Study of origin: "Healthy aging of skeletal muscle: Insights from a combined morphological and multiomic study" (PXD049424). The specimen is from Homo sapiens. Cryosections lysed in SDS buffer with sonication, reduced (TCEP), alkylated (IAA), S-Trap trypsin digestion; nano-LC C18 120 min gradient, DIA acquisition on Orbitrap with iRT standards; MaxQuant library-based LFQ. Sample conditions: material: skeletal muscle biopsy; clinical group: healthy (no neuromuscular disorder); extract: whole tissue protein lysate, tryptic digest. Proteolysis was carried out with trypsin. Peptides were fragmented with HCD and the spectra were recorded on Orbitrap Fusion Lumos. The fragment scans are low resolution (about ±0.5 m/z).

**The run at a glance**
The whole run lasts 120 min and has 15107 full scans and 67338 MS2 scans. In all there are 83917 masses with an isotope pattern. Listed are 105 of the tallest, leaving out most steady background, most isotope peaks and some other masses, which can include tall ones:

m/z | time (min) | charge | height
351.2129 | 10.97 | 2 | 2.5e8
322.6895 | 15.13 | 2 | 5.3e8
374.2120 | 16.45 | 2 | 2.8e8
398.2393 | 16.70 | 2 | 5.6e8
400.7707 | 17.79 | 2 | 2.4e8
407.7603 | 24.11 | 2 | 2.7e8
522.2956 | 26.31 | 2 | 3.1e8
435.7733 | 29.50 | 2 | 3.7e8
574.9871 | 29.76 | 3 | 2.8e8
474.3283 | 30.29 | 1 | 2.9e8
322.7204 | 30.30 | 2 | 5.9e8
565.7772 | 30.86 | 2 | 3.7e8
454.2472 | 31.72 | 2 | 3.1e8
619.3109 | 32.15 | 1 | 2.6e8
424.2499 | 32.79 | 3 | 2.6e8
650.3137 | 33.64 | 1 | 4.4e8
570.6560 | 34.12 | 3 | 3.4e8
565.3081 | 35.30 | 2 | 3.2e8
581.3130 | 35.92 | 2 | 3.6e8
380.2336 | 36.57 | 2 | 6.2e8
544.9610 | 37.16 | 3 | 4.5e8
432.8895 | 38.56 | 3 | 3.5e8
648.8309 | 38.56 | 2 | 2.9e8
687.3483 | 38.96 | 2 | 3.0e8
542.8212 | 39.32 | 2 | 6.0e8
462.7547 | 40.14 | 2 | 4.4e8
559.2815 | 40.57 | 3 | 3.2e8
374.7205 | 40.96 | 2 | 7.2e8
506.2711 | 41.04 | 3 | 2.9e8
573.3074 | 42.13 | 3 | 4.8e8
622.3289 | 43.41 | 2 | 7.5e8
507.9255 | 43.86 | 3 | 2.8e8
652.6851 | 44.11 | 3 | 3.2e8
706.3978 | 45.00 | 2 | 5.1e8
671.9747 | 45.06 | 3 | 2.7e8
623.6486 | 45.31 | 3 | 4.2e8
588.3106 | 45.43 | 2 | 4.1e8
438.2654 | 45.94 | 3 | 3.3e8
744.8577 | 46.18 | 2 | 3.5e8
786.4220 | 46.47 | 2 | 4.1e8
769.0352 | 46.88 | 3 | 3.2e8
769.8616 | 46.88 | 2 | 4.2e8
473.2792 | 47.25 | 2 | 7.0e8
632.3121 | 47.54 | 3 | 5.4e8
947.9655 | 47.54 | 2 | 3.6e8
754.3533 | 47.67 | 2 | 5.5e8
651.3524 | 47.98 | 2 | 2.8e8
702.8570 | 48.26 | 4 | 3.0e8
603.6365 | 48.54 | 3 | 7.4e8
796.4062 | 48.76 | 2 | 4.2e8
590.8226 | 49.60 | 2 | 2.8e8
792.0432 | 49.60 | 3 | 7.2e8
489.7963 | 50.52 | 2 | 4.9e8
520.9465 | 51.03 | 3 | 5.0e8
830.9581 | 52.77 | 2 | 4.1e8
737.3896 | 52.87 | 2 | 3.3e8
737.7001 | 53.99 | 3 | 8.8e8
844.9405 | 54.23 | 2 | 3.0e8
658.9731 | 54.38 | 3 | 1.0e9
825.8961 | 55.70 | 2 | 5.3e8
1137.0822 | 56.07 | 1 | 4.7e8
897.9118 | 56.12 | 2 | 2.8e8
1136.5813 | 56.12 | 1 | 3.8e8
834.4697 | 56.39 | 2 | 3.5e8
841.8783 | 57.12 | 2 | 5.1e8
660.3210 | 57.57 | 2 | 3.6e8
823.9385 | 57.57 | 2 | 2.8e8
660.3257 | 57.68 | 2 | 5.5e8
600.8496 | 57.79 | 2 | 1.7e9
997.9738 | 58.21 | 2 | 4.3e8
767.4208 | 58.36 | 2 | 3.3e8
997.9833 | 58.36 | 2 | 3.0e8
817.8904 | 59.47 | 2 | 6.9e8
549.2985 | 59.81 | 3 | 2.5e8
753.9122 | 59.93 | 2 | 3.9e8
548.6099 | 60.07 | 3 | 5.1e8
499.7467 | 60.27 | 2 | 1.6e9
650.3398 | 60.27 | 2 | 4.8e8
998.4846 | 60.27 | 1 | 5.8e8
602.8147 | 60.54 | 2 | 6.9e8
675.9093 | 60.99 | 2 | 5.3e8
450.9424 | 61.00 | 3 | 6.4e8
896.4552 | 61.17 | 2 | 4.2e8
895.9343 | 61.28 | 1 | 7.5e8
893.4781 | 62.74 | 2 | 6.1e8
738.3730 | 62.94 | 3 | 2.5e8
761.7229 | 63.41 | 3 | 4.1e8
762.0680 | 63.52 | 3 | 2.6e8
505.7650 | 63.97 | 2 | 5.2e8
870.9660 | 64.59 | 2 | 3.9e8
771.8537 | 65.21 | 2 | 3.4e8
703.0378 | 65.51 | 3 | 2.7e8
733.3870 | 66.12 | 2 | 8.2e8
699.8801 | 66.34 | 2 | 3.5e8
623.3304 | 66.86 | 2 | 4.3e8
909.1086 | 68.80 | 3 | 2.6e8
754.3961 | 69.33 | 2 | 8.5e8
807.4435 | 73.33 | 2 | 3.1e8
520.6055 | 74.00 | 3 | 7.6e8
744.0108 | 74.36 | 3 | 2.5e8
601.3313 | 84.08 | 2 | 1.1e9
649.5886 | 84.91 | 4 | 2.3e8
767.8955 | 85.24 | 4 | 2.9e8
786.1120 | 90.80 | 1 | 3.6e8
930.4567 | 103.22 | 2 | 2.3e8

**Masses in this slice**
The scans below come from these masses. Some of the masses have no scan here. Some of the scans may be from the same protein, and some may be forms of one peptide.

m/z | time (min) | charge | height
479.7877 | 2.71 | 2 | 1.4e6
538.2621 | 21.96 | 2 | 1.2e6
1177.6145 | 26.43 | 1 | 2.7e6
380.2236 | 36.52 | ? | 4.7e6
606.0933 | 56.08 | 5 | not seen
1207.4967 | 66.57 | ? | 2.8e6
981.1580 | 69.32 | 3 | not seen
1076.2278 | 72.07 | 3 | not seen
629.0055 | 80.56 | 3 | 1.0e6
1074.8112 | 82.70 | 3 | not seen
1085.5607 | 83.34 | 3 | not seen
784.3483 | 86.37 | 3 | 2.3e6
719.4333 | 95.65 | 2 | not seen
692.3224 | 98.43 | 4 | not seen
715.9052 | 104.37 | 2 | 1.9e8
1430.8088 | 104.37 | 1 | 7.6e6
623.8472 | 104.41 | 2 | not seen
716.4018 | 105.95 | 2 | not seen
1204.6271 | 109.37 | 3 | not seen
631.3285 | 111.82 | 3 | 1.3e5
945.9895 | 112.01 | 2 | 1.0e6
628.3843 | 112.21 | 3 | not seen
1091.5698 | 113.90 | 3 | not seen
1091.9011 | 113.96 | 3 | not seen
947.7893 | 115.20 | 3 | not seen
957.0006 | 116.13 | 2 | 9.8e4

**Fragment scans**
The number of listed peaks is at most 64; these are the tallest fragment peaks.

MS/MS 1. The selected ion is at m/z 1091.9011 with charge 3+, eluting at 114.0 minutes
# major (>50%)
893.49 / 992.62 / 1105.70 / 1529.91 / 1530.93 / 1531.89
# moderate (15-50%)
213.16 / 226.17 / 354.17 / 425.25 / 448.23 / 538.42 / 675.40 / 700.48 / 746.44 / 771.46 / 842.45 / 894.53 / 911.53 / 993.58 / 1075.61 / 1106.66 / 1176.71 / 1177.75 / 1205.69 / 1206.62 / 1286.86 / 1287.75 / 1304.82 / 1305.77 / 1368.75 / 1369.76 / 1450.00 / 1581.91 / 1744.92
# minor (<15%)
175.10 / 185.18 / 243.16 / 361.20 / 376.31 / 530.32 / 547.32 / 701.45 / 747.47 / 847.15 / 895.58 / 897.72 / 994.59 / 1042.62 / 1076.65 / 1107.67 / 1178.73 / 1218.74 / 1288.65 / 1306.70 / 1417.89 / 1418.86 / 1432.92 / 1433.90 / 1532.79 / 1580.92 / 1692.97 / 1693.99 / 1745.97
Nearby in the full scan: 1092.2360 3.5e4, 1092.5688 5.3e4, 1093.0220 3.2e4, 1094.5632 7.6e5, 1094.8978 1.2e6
Assigned peaks:
175.10 → y1
185.18 → a2
213.16 → b2
361.20 → y3
376.31 → b3
448.23 → y4
530.32 → y5-NH3
538.42 → b10++
547.32 → y5
675.40 → y6
746.44 → y7
747.47 → y7 13C
847.15 → y15++
893.49 → y8
894.53 → y8 13C
992.62 → y9
993.58 → y9 13C
1075.61 → b10
1076.65 → b10 13C
1105.70 → y10
1106.66 → y10 13C
1176.71 → y11
1177.75 → y11 13C
1286.86 → y12-H2O or b13-H2O
1304.82 → y12
1417.89 → b14
1432.92 → y13
1433.90 → y13 13C
1529.91 → y14
1580.92 → b15
1692.97 → y15
1693.99 → y15 13C
Top candidate: LVYPPGFMGLAASLYYPQQAIVFAQVSGER with an M+1 precursor
Estimated confidence: 0.85
Lower-ranked matches: nothing close

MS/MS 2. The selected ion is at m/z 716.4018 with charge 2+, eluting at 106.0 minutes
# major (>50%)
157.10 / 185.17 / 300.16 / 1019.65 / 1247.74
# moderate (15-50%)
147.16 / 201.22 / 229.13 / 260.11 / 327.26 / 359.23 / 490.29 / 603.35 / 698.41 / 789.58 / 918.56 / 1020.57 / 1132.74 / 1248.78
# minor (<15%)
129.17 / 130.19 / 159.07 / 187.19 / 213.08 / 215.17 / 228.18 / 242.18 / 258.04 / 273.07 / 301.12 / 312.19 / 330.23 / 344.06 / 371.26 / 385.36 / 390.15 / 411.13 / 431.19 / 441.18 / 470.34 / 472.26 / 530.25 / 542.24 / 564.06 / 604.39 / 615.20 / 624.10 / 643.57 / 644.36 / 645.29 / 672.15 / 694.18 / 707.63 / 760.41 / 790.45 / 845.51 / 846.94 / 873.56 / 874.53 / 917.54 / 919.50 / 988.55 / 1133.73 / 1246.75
Assigned peaks:
129.17 → y1-H2O
147.16 → y1
157.10 → a2
159.07 → W immonium
185.17 → b2
242.18 → y2-H2O
260.11 → y2
300.16 → b3
359.23 → y3
385.36 → a4
472.26 → y4-H2O
490.29 → y4
603.35 → y5
604.39 → y5 13C
643.57 → b6
707.63 → precursor-H2O++
789.58 → y6
790.45 → y6 13C
918.56 → y7
919.50 → y7 13C
1019.65 → y8
1020.57 → y8 13C
1132.74 → y9
1133.73 → y9 13C
1247.74 → y10
1248.78 → y10 13C
Top candidate: ALDLTQ[+0.9840]WLMVLK
Estimated confidence: 0.98
Lower-ranked matches: nothing close

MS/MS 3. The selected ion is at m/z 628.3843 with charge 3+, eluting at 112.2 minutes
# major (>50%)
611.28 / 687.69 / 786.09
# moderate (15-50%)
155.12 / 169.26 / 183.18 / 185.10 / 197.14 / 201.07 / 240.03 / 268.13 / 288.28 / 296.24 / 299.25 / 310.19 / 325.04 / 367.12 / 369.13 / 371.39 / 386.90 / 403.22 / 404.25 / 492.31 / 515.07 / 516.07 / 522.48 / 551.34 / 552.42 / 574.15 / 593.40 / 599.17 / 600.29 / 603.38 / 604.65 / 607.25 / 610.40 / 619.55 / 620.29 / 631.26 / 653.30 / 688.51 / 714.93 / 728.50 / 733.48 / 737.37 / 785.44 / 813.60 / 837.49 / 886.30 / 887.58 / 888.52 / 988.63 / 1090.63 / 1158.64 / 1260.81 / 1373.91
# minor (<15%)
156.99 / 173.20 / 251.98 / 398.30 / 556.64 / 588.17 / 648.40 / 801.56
Assigned peaks:
173.20 → a2 or y3++
183.18 → b2-H2O
201.07 → b2
296.24 → b3-H2O
492.31 → y4
603.38 → y5-NH3
620.29 → y5
631.26 → y11++
687.69 → y12++
733.48 → y6
737.37 → y13++
785.44 → y14++
1090.63 → y9
1260.81 → y11
1373.91 → y12
Top candidate: ISLPVIGLDEILKFVAR
Estimated confidence: 0.99
Lower-ranked matches: nothing close

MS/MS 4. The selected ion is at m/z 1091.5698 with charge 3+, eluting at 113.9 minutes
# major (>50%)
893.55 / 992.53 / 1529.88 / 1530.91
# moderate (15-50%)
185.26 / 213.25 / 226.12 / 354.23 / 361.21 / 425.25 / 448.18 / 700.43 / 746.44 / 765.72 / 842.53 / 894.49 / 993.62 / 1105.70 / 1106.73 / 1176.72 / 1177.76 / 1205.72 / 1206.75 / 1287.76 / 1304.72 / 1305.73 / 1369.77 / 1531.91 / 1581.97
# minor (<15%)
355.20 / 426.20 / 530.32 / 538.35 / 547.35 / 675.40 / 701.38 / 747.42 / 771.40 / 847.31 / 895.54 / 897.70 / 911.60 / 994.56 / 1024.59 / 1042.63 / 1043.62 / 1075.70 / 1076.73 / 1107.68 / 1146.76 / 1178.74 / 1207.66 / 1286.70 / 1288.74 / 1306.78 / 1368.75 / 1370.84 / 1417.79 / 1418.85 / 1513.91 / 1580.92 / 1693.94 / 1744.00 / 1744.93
Assigned peaks:
185.26 → a2
213.25 → b2
361.21 → y3
448.18 → y4
530.32 → y5-NH3
538.35 → b10++
547.35 → y5
675.40 → y6
746.44 → y7
747.42 → y7 13C
765.72 → y14++
847.31 → y15++
893.55 → y8
894.49 → y8 13C
992.53 → y9
993.62 → y9 13C
1075.70 → b10 or b20-H2O++
1105.70 → y10
1106.73 → y10 13C
1146.76 → b11
1176.72 → y11
1286.70 → b13-H2O or y12-H2O
1287.76 → y12-NH3
1288.74 → y12-NH3 13C
1304.72 → y12 or b13
1417.79 → b14
1529.88 → y14
1530.91 → y28++
1580.92 → b15
1744.00 → b16
1744.93 → b16 13C
Top candidate: LVYPPGFMGLAASLYYPQQAIVFAQVSGER
Estimated confidence: 0.99
Lower-ranked matches: nothing close

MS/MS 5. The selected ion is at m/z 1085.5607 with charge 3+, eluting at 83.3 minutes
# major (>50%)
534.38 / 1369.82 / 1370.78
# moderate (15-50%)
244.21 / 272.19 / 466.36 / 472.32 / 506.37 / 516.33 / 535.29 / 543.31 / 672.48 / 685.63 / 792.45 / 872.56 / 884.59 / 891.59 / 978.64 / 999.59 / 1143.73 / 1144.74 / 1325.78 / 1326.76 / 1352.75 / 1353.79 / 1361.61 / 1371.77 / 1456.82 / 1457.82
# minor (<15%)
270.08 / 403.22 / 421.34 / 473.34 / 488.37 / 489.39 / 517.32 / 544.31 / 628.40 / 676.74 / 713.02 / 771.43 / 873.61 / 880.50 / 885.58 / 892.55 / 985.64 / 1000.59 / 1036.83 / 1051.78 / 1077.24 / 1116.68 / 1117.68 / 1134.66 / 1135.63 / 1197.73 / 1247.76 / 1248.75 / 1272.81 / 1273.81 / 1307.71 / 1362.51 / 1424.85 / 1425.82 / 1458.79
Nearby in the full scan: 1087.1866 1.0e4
Assigned peaks:
244.21 → y2
272.19 → y5++
403.22 → b3-H2O
421.34 → b3
472.32 → y4
473.34 → y4 13C
506.37 → a4
516.33 → b4-H2O
534.38 → b4
535.29 → b4 13C
543.31 → y5
544.31 → y5 13C
672.48 → y6
685.63 → y13++
713.02 → b13++
771.43 → y7
872.56 → y8
873.61 → y8 13C
884.59 → b8
885.58 → b8 13C
985.64 → y9
999.59 → b9
1000.59 → b9 13C
1143.73 → y11
1144.74 → y11 13C
1197.73 → b11
1272.81 → y12
1273.81 → y12 13C
1307.71 → b12-H2O
1325.78 → b12
1326.76 → b12 13C
1361.61 → y27++
1369.82 → y13
1370.78 → y13 13C
1424.85 → b13
1425.82 → b13 13C
1456.82 → y14
1457.82 → y14 13C
Top candidate: [+27.9949]-KYTLPPGVDPTQVSSSLSPEGTLTVEAPMPK
Estimated confidence: 0.70
Lower-ranked matches: K[+27.9949]YTLPPGVDPTQVSSSLSPEGTLTVEAPMPK, 0.10; KYT[+27.9949]LPPGVDPTQVSSSLSPEGTLTVEAPMPK, 0.05
Localization is not certain.

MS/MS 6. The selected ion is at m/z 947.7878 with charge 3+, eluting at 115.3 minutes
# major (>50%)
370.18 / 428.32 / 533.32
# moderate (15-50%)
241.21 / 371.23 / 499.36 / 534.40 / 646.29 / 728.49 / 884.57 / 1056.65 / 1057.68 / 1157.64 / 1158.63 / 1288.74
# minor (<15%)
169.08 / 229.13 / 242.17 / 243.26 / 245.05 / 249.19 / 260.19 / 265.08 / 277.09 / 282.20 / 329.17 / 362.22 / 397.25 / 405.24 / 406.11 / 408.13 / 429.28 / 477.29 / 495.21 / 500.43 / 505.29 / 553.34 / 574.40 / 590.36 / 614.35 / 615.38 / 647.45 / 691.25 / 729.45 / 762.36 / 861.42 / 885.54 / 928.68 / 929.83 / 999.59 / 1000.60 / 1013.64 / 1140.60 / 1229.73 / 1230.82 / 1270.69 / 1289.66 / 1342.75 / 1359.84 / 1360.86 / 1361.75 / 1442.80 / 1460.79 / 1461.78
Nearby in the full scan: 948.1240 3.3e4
Assigned peaks:
241.21 → b2
260.19 → y2
370.18 → b3
371.23 → b3 13C
428.32 → y4
429.28 → y4 13C
499.36 → y5
505.29 → a4
533.32 → b4
534.40 → b4 13C
614.35 → y6
646.29 → b5
647.45 → b5 13C
728.49 → y7
729.45 → y7 13C
861.42 → b7
884.57 → y9
885.54 → y9 13C
999.59 → y10
1000.60 → y10 13C
1056.65 → y11
1140.60 → y12-NH3
1157.64 → y12
1158.63 → y12 13C
1270.69 → y13-H2O
1288.74 → y13
1289.66 → y13 13C
1359.84 → y14
1360.86 → y14 13C
1442.80 → y15-H2O
1460.79 → y15
1461.78 → y15 13C
Top candidate: [+27.9949]-IVEYLQSYDEITAMTGDGVNDAPALK
Estimated confidence: 0.90
Lower-ranked matches: nothing close

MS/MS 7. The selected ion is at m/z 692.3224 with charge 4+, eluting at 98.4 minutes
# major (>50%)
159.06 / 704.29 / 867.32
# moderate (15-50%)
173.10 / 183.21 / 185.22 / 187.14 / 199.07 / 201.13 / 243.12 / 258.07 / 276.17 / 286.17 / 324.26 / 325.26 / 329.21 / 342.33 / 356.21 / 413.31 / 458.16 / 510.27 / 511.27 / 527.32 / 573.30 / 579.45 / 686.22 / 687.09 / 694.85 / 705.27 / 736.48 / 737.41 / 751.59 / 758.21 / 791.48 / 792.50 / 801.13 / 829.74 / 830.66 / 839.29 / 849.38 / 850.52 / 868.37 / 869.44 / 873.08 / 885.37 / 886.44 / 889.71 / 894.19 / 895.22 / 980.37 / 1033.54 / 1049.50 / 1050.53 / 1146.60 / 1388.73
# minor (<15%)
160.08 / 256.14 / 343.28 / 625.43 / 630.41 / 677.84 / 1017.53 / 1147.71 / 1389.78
Assigned peaks:
201.13 → a2
276.17 → y2
413.31 → y3
625.43 → y5
686.22 → b6-H2O
694.85 → y9++
704.29 → b6
705.27 → b6 13C
751.59 → y10++
801.13 → y11++
849.38 → b7-H2O
850.52 → y12++
867.32 → b7
868.37 → b7 13C
894.19 → y13++
980.37 → b8
1033.54 → y6
1049.50 → b9-H2O
1050.53 → b9-H2O 13C
1146.60 → y7
1147.71 → y7 13C
1388.73 → y9
1389.78 → y9 13C
Top candidate: MPC[+57.0215]AEDYLSVVLNQLC[+305.0682]VLHEK
Estimated confidence: 0.90
Lower-ranked matches: nothing close

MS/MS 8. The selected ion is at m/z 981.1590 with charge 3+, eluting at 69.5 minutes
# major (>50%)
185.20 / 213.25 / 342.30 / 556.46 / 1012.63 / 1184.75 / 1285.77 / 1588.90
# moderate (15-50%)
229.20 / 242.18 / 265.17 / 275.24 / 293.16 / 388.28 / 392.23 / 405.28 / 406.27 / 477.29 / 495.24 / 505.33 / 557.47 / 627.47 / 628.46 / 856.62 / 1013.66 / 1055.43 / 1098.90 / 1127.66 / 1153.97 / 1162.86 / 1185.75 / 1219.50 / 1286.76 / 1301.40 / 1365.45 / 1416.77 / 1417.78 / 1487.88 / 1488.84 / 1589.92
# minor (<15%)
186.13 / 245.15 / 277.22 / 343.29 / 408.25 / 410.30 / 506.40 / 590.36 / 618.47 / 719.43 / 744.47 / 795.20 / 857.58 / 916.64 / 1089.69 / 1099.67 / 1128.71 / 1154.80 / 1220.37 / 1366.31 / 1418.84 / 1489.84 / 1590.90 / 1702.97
Assigned peaks:
185.20 → a2
213.25 → b2
275.24 → y2
342.30 → b3
388.28 → y3
505.33 → b4
506.40 → b4 13C
556.46 → y5
557.47 → y5 13C
618.47 → b5
627.47 → y6
628.46 → y6 13C
744.47 → y15++
795.20 → y16++
856.62 → y8
857.58 → y8 13C
1012.63 → y10
1013.66 → y10 13C
1055.43 → y20++
1089.69 → y21-H2O++
1098.90 → y21++
1127.66 → y11
1128.71 → y11 13C
1162.86 → y22++
1184.75 → y12
1185.75 → y12 13C
1219.50 → y23++
1285.77 → y13
1286.76 → y13 13C
1365.45 → y25++
1416.77 → y14
1417.78 → y14 13C
1487.88 → y15
1488.84 → y15 13C
1588.90 → y16
1589.92 → y16 13C
Top candidate: IVEYLQSYDEITAMTGDGVNDAPALKK
Estimated confidence: 0.99
Lower-ranked matches: nothing close

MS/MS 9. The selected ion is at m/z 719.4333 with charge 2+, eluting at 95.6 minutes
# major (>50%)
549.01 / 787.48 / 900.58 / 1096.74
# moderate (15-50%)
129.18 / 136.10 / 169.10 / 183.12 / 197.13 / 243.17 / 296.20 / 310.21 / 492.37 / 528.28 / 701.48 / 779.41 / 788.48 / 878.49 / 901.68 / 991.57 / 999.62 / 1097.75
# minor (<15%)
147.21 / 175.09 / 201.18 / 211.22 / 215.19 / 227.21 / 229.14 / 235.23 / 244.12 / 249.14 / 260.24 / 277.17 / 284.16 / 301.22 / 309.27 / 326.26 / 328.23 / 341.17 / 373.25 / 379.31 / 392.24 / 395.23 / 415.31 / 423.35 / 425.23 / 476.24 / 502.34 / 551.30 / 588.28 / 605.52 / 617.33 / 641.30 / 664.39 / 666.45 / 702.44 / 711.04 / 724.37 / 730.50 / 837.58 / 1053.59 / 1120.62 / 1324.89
Assigned peaks:
129.18 → y1-H2O
147.21 → y1
201.18 → a2
211.22 → b2-H2O
229.14 → b2
243.17 → y2-NH3
260.24 → y2
373.25 → y3
502.34 → y4
549.01 → y10++
605.52 → y11++
617.33 → y5
730.50 → y6
787.48 → y7
788.48 → y7 13C
900.58 → y8
901.68 → y8 13C
999.62 → y9
1096.74 → y10
1097.75 → y10 13C
Top candidate: [+27.9949]-ISLPVIGLDEILK
Estimated confidence: 0.60
Lower-ranked matches: IS[+27.9949]LPVIGLDEILK, 0.30
Localization is not certain.

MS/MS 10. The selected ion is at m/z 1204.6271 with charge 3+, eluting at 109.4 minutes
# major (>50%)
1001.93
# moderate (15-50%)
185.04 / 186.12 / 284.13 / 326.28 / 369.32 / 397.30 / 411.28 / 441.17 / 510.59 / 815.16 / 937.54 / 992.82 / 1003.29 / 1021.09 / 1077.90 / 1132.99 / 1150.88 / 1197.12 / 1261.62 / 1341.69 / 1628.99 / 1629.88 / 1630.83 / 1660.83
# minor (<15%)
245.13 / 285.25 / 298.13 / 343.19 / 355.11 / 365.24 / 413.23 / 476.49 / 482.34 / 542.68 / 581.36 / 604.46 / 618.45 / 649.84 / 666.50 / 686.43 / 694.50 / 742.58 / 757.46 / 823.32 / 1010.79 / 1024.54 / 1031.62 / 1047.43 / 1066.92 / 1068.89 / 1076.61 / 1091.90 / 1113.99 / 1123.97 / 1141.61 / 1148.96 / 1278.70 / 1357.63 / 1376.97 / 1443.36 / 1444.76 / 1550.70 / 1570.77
Assigned peaks:
185.04 → b2
284.13 → b3
365.24 → y3
369.32 → a4
397.30 → b4
510.59 → b5
581.36 → b6
694.50 → y6
757.46 → y13++
815.16 → y14++
823.32 → y7
937.54 → y8
992.82 → b17++ or y17-H2O++
1001.93 → y17++
1261.62 → y21++
1376.97 → y12
1628.99 → y14
1629.88 → y14 13C
Top candidate: ALVLIAFAQYLQQC[+47.9847]PFEDHVKLVNEVTEFAK
Estimated confidence: 0.85
Lower-ranked matches: nothing close

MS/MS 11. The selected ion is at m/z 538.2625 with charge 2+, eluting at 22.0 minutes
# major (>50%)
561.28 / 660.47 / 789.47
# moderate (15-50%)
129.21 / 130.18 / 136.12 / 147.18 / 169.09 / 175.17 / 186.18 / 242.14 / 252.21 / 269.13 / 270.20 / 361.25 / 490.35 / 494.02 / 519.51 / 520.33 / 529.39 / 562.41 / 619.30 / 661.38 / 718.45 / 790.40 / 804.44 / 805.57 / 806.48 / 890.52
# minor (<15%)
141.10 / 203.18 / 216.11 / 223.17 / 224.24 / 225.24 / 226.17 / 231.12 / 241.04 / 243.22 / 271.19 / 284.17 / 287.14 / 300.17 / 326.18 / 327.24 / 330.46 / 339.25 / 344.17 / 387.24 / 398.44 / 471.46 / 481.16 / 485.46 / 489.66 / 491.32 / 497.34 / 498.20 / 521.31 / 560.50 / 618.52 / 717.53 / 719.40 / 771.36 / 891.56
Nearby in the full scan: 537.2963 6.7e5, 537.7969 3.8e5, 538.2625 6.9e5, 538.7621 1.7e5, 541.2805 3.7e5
Assigned peaks: -
Top candidate: no confident match

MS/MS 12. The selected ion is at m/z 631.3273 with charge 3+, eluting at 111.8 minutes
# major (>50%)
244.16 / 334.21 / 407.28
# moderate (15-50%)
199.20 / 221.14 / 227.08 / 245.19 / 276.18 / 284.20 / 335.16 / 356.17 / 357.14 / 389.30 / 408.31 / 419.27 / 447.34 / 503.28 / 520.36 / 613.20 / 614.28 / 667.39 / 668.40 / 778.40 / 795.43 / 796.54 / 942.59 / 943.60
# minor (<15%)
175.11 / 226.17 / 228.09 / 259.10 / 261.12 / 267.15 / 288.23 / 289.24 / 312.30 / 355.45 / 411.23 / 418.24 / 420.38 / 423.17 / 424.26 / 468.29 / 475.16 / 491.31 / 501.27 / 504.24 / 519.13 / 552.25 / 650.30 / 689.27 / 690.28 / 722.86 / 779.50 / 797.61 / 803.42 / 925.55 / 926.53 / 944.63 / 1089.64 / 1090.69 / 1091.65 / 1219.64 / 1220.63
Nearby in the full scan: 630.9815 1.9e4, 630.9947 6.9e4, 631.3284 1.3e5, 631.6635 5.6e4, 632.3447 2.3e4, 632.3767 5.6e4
Assigned peaks:
221.14 → b2
226.17 → y2-H2O
244.16 → y2
334.21 → b3
389.30 → y3-H2O
407.28 → y3
419.27 → a4
447.34 → b4
520.36 → y4
667.39 → y5
722.86 → y11++
795.43 → y6
925.55 → y7-NH3
942.59 → y7
1089.64 → y8
Top candidate: YGLIPEEFFQFLYPK with an M+1 precursor
Estimated confidence: 0.90
Lower-ranked matches: nothing close

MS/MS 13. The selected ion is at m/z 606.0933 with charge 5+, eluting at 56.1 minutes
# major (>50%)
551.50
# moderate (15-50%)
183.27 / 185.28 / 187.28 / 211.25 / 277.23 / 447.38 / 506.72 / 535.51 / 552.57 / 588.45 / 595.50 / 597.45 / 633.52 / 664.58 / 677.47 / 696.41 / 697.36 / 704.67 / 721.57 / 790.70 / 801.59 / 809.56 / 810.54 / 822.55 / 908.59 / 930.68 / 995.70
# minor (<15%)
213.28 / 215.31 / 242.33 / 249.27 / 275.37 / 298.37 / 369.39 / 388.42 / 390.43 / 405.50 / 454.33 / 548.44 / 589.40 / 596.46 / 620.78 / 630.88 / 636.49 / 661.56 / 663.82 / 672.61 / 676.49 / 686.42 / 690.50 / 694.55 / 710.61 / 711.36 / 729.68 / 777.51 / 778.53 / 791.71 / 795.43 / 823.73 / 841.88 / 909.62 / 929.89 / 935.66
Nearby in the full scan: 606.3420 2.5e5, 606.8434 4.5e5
Assigned peaks: -
Top candidate: unidentified

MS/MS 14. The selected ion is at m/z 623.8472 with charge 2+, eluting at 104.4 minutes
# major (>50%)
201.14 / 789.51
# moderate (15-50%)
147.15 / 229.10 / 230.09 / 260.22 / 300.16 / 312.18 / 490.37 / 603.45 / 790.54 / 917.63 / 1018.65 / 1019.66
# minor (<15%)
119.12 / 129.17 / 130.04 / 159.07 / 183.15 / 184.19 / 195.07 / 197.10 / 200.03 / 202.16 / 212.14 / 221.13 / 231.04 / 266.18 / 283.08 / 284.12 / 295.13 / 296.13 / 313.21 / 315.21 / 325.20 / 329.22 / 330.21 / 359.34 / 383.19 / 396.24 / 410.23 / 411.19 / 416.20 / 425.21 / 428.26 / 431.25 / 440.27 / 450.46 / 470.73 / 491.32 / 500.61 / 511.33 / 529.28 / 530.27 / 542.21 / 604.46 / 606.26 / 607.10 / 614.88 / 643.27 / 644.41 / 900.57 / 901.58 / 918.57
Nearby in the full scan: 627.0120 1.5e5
Compared with scan 2, this peptide measures about 185.11 Da lighter. Recurring here: scan 2's y1, y2, y3, y4, y5 and y6.
Assigned peaks:
129.17 → y1-H2O
147.15 → y1
159.07 → W immonium
201.14 → a2
212.14 → b2-NH3
229.10 → b2
260.22 → y2
312.18 → b3-H2O
330.21 → b3
359.34 → y3
440.27 → b4-H2O
490.37 → y4
491.32 → y4 13C
603.45 → y5
604.46 → y5 13C
614.88 → precursor-H2O++
789.51 → y6
790.54 → y6 13C
900.57 → y7-NH3
901.58 → y7-NH3 13C
917.63 → y7
918.57 → y7 13C
1018.65 → y8
1019.66 → y8 13C
Top candidate: DLTQWLMVLK
Estimated confidence: 0.99
Lower-ranked matches: nothing close

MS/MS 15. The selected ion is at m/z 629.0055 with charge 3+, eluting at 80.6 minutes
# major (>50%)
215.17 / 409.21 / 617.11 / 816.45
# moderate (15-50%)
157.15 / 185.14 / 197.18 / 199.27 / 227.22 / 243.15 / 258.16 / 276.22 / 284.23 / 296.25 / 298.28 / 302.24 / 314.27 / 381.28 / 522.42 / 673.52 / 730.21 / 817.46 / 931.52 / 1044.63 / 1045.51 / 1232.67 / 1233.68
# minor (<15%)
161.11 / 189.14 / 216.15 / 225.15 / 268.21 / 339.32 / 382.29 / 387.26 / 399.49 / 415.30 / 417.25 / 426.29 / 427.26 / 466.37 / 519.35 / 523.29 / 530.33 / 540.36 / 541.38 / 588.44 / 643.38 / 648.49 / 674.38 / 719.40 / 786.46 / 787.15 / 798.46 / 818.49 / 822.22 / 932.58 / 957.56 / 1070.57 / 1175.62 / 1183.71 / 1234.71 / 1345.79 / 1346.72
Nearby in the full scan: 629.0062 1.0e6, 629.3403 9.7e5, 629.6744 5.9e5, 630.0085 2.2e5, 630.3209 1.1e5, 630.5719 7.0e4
Assigned peaks:
215.17 → a2
225.15 → b2-H2O
243.15 → b2
258.16 → y2-H2O
276.22 → y2
296.25 → b3-H2O
314.27 → b3
409.21 → y7++ or b4-H2O
427.26 → b4
466.37 → y8++
519.35 → y4
522.42 → b5-H2O
540.36 → b5
588.44 → y10++
617.11 → y11++
648.49 → y5
673.52 → y12++
719.40 → y6
730.21 → y13++
786.46 → y14++
798.46 → y7-H2O
816.45 → y7
817.46 → y7 13C
822.22 → y15++
931.52 → y8
932.58 → y8 13C
1044.63 → y9
1045.51 → y9 13C
1175.62 → y10
1232.67 → y11
1233.68 → y11 13C
1345.79 → y12
1346.72 → y12 13C
Top candidate: ELAILLGMLDPAEKDEK
Estimated confidence: 0.99
Lower-ranked matches: nothing close

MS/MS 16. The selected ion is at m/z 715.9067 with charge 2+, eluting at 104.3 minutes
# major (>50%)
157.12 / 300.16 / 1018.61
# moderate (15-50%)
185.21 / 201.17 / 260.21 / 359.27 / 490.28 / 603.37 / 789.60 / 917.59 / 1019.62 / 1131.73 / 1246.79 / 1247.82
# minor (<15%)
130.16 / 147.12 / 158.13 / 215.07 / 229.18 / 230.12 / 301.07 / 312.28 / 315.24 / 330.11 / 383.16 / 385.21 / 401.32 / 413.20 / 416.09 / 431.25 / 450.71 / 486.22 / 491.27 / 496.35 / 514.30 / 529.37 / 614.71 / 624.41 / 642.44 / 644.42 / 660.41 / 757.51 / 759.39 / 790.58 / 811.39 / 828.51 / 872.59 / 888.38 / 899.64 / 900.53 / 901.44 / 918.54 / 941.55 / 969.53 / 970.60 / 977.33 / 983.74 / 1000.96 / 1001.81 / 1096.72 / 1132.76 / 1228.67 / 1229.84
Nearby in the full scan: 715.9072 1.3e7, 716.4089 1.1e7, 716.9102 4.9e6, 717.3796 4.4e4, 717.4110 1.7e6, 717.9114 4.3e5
Compared with scan 2, this peptide measures about 0.99 Da lighter. Recurring here: scan 2's b2, b3, y1, y2, y3, y4, y5 and y6.
Assigned peaks:
130.16 → y1-NH3
147.12 → y1
157.12 → a2
185.21 → b2
260.21 → y2
300.16 → b3
359.27 → y3
385.21 → a4
413.20 → b4
486.22 → a5
490.28 → y4
491.27 → y4 13C
496.35 → b5-H2O
514.30 → b5
603.37 → y5
624.41 → b6-H2O
642.44 → b6
789.60 → y6
790.58 → y6 13C
811.39 → b7-NH3
828.51 → b7
900.53 → y7-NH3
917.59 → y7
918.54 → y7 13C
941.55 → b8
1018.61 → y8
1019.62 → y8 13C
1131.73 → y9
1132.76 → y9 13C
1228.67 → y10-H2O
1229.84 → y10-H2O 13C
1246.79 → y10
1247.82 → y10 13C
Top candidate: ALDLTQWLMVLK
Estimated confidence: 0.99
Lower-ranked matches: nothing close

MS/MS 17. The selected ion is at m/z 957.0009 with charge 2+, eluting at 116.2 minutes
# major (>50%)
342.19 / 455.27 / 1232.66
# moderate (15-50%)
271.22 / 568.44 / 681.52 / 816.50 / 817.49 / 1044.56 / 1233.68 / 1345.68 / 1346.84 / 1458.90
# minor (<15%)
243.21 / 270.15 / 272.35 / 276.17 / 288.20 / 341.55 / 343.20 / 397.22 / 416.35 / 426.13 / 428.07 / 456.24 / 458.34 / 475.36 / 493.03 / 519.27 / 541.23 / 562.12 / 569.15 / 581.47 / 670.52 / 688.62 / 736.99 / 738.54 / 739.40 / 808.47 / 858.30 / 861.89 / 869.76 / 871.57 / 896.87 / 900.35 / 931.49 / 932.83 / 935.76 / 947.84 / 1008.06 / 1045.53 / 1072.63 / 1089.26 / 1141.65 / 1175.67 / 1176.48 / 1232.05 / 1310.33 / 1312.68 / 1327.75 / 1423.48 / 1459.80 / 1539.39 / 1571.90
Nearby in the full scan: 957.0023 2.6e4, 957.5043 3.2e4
Compared with scan 15, the neutral mass is about 27.99 Da heavier. Shared peaks include scan 15's y2, y4, y7, y8, y9, y10, y11 and y12. Moved by the same mass: scan 15's b2 to 271.22, b3 to 342.19, b4 to 455.27, b5 to 568.44.
Assigned peaks:
243.21 → a2
271.22 → b2
276.17 → y2
342.19 → b3
455.27 → b4
456.24 → b4 13C
519.27 → y4
568.44 → b5
681.52 → b6
738.54 → b7
739.40 → b7 13C
816.50 → y7
817.49 → y7 13C
869.76 → y16-H2O++ or b8
931.49 → y8
1044.56 → y9
1045.53 → y9 13C
1175.67 → y10
1232.66 → y11
1233.68 → y11 13C
1327.75 → y12-H2O
1345.68 → y12
1346.84 → y12 13C
1458.90 → y13
1459.80 → y13 13C
1571.90 → y14
Top candidate: [+27.9949]-ELAILLGMLDPAEKDEK
Estimated confidence: 0.90
Lower-ranked matches: nothing close

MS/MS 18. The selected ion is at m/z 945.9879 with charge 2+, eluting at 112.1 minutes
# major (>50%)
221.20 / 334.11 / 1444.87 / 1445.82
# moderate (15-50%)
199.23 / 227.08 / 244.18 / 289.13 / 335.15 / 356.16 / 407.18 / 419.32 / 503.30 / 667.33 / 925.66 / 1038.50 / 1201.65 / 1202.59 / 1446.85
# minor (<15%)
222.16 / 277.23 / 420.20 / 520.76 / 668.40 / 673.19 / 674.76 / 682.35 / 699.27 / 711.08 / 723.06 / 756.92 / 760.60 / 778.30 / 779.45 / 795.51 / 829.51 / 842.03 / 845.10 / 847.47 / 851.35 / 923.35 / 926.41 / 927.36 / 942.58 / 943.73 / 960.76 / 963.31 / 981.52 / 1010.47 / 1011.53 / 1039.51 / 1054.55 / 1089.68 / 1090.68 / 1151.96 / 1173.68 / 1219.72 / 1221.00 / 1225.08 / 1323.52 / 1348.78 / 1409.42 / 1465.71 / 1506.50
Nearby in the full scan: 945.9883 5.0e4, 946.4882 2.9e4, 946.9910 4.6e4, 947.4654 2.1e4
Assigned peaks:
221.20 → b2
227.08 → y2-NH3
244.18 → y2
334.11 → b3
407.18 → y3
419.32 → a4
503.30 → y4-NH3
667.33 → y5
674.76 → y10++
723.06 → y11++
778.30 → y6-NH3
779.45 → y12++
795.51 → y6
925.66 → y7-NH3
942.58 → y7
1089.68 → y8
1090.68 → y8 13C
1201.65 → y9-NH3
1444.87 → y11
1445.82 → y11 13C
Top candidate: YGLIPEEFFQFLYPK
Estimated confidence: 0.99
Lower-ranked matches: nothing close

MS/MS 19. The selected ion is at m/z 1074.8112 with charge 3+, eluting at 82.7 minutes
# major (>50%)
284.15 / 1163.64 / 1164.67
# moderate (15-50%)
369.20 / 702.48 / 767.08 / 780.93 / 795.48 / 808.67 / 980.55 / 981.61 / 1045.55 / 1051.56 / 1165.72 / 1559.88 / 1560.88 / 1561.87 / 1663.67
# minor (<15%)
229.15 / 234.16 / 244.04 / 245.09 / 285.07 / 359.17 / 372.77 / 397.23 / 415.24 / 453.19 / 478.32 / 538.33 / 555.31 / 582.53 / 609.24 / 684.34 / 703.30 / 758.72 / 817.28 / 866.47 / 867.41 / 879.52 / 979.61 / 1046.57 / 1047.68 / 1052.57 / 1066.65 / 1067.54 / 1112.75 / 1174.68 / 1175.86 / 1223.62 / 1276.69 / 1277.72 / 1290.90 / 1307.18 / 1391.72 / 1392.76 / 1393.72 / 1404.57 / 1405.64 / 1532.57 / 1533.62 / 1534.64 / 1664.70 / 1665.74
Assigned peaks:
234.16 → y2
582.53 → y11++
702.48 → b10++
767.08 → b11++
795.48 → y7
817.28 → b5
866.47 → y8
867.41 → y8 13C
979.61 → y9
1045.55 → b7
1046.57 → b7 13C
1066.65 → y10
1163.64 → y11
1164.67 → y11 13C
1174.68 → b8
1175.86 → b8 13C
1276.69 → y12
1391.72 → y13
1532.57 → b11
1559.88 → y15
1560.88 → y15 13C
1663.67 → b12
1664.70 → b12 13C
Top candidate: SHC[+305.0682]IAEVENDEMPADLPSLAADFVESK
Estimated confidence: 0.80
Lower-ranked matches: nothing close

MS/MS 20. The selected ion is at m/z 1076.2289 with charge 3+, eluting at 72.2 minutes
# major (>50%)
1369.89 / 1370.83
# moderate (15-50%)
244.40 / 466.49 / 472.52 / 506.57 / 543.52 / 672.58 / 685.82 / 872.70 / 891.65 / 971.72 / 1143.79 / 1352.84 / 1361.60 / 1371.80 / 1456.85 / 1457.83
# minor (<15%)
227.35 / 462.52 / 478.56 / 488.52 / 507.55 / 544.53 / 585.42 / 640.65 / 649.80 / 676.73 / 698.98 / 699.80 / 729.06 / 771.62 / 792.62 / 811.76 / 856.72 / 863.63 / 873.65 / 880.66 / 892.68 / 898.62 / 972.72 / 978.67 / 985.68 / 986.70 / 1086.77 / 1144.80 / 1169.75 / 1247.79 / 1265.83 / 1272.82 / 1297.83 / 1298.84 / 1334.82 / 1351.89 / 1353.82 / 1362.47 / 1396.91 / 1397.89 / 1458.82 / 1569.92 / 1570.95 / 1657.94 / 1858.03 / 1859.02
Assigned peaks:
227.35 → y2-NH3
244.40 → y2
472.52 → y4
478.56 → a4
488.52 → b4-H2O
506.57 → b4
507.55 → b4 13C
543.52 → y5
544.53 → y5 13C
649.80 → b12++
672.58 → y6
685.82 → y13++
698.98 → b13++
729.06 → y14++
771.62 → y7
856.72 → b8
863.63 → y17-H2O++
872.70 → y8
873.65 → y8 13C
971.72 → b9
972.72 → b9 13C
985.68 → y9
986.70 → y9 13C
1086.77 → y10
1143.79 → y11
1144.80 → y11 13C
1272.82 → y12
1297.83 → b12
1298.84 → b12 13C
1351.89 → y13-H2O
1361.60 → y27++
1369.89 → y13
1370.83 → y13 13C
1396.91 → b13
1397.89 → b13 13C
1456.85 → y14
1457.83 → y14 13C
1569.92 → y15
1570.95 → b15
1657.94 → b16
1858.03 → b18
1859.02 → b18 13C
Top candidate: KYTLPPGVDPTQVSSSLSPEGTLTVEAPMPK
Estimated confidence: 0.99
Lower-ranked matches: nothing close

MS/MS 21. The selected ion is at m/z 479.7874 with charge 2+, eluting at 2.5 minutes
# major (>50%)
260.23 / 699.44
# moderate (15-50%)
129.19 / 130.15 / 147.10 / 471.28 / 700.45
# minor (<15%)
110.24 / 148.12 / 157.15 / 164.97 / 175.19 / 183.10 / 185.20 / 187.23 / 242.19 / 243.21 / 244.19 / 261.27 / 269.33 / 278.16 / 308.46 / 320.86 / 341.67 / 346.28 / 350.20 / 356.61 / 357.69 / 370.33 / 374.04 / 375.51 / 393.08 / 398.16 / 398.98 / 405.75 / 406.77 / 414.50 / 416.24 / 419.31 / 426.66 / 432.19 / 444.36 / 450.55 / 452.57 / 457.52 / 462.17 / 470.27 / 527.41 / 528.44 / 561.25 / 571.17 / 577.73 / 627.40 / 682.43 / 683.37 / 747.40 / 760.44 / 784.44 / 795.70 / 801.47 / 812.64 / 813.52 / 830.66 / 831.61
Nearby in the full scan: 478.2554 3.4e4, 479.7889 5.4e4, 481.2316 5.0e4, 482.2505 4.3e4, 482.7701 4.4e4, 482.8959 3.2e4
Assigned peaks:
129.19 → a1
147.10 → y1
242.19 → y2-H2O
260.23 → y2
350.20 → b6++
370.33 → a3
527.41 → b4
561.25 → y5
682.43 → b6-NH3
683.37 → b6-NH3 13C
699.44 → b6
700.45 → b6 13C
812.64 → b7
Top candidate: RKLEGDLK
Estimated confidence: 0.80
Lower-ranked matches: nothing close

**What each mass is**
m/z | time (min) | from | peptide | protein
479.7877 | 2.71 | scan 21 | RKLEGDLK (uncertain) | MYH1 (or a close relative), if the peptide is right
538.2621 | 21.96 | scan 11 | no label | -
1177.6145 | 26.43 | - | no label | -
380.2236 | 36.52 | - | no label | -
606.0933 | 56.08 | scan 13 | no label | -
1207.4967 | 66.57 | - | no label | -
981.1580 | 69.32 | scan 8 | IVEYLQSYDEITAMTGDGVNDAPALKK | ATP2A1
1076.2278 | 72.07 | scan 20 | KYTLPPGVDPTQVSSSLSPEGTLTVEAPMPK | HSPB1
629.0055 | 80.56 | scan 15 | ELAILLGMLDPAEKDEK | PRDX6
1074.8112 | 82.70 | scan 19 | SHC[+305.0682]IAEVENDEMPADLPSLAADFVESK (uncertain) | ALB, if the peptide is right
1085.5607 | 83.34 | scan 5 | [+27.9949]-KYTLPPGVDPTQVSSSLSPEGTLTVEAPMPK (site uncertain) | HSPB1
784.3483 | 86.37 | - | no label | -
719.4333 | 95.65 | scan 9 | [+27.9949]-ISLPVIGLDEILK (site uncertain) | ATP2A1
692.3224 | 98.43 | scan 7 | MPC[+57.0215]AEDYLSVVLNQLC[+305.0682]VLHEK | ALB
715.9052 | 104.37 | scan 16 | ALDLTQWLMVLK | ATP2A1
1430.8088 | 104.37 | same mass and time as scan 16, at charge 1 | ALDLTQWLMVLK | ATP2A1
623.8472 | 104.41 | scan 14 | DLTQWLMVLK | ATP2A1
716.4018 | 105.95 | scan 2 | ALDLTQ[+0.9840]WLMVLK | ATP2A1
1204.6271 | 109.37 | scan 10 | ALVLIAFAQYLQQC[+47.9847]PFEDHVKLVNEVTEFAK | ALB
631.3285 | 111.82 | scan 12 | YGLIPEEFFQFLYPK with an M+1 precursor | ATP5PB
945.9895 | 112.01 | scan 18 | YGLIPEEFFQFLYPK | ATP5PB
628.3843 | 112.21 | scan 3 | ISLPVIGLDEILKFVAR | ATP2A1
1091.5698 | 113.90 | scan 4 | LVYPPGFMGLAASLYYPQQAIVFAQVSGER | APOO
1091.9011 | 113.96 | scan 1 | LVYPPGFMGLAASLYYPQQAIVFAQVSGER with an M+1 precursor | APOO
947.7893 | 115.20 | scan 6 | [+27.9949]-IVEYLQSYDEITAMTGDGVNDAPALK | ATP2A1
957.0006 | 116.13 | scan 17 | [+27.9949]-ELAILLGMLDPAEKDEK | PRDX6

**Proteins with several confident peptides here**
- Scans 2, 3, 6, 8, 9, 14 and 16: 6 peptides of Sarcoplasmic/endoplasmic reticulum calcium ATPase 1 (ATP2A1, O14983). These scans cover residues 687-713 and 961-989 of its 1001 residues.
- Scans 7 and 10: 2 peptides of Albumin (ALB, P02768). These scans cover residues 45-75 and 470-490 of its 609 residues. Scan 19 may belong here too.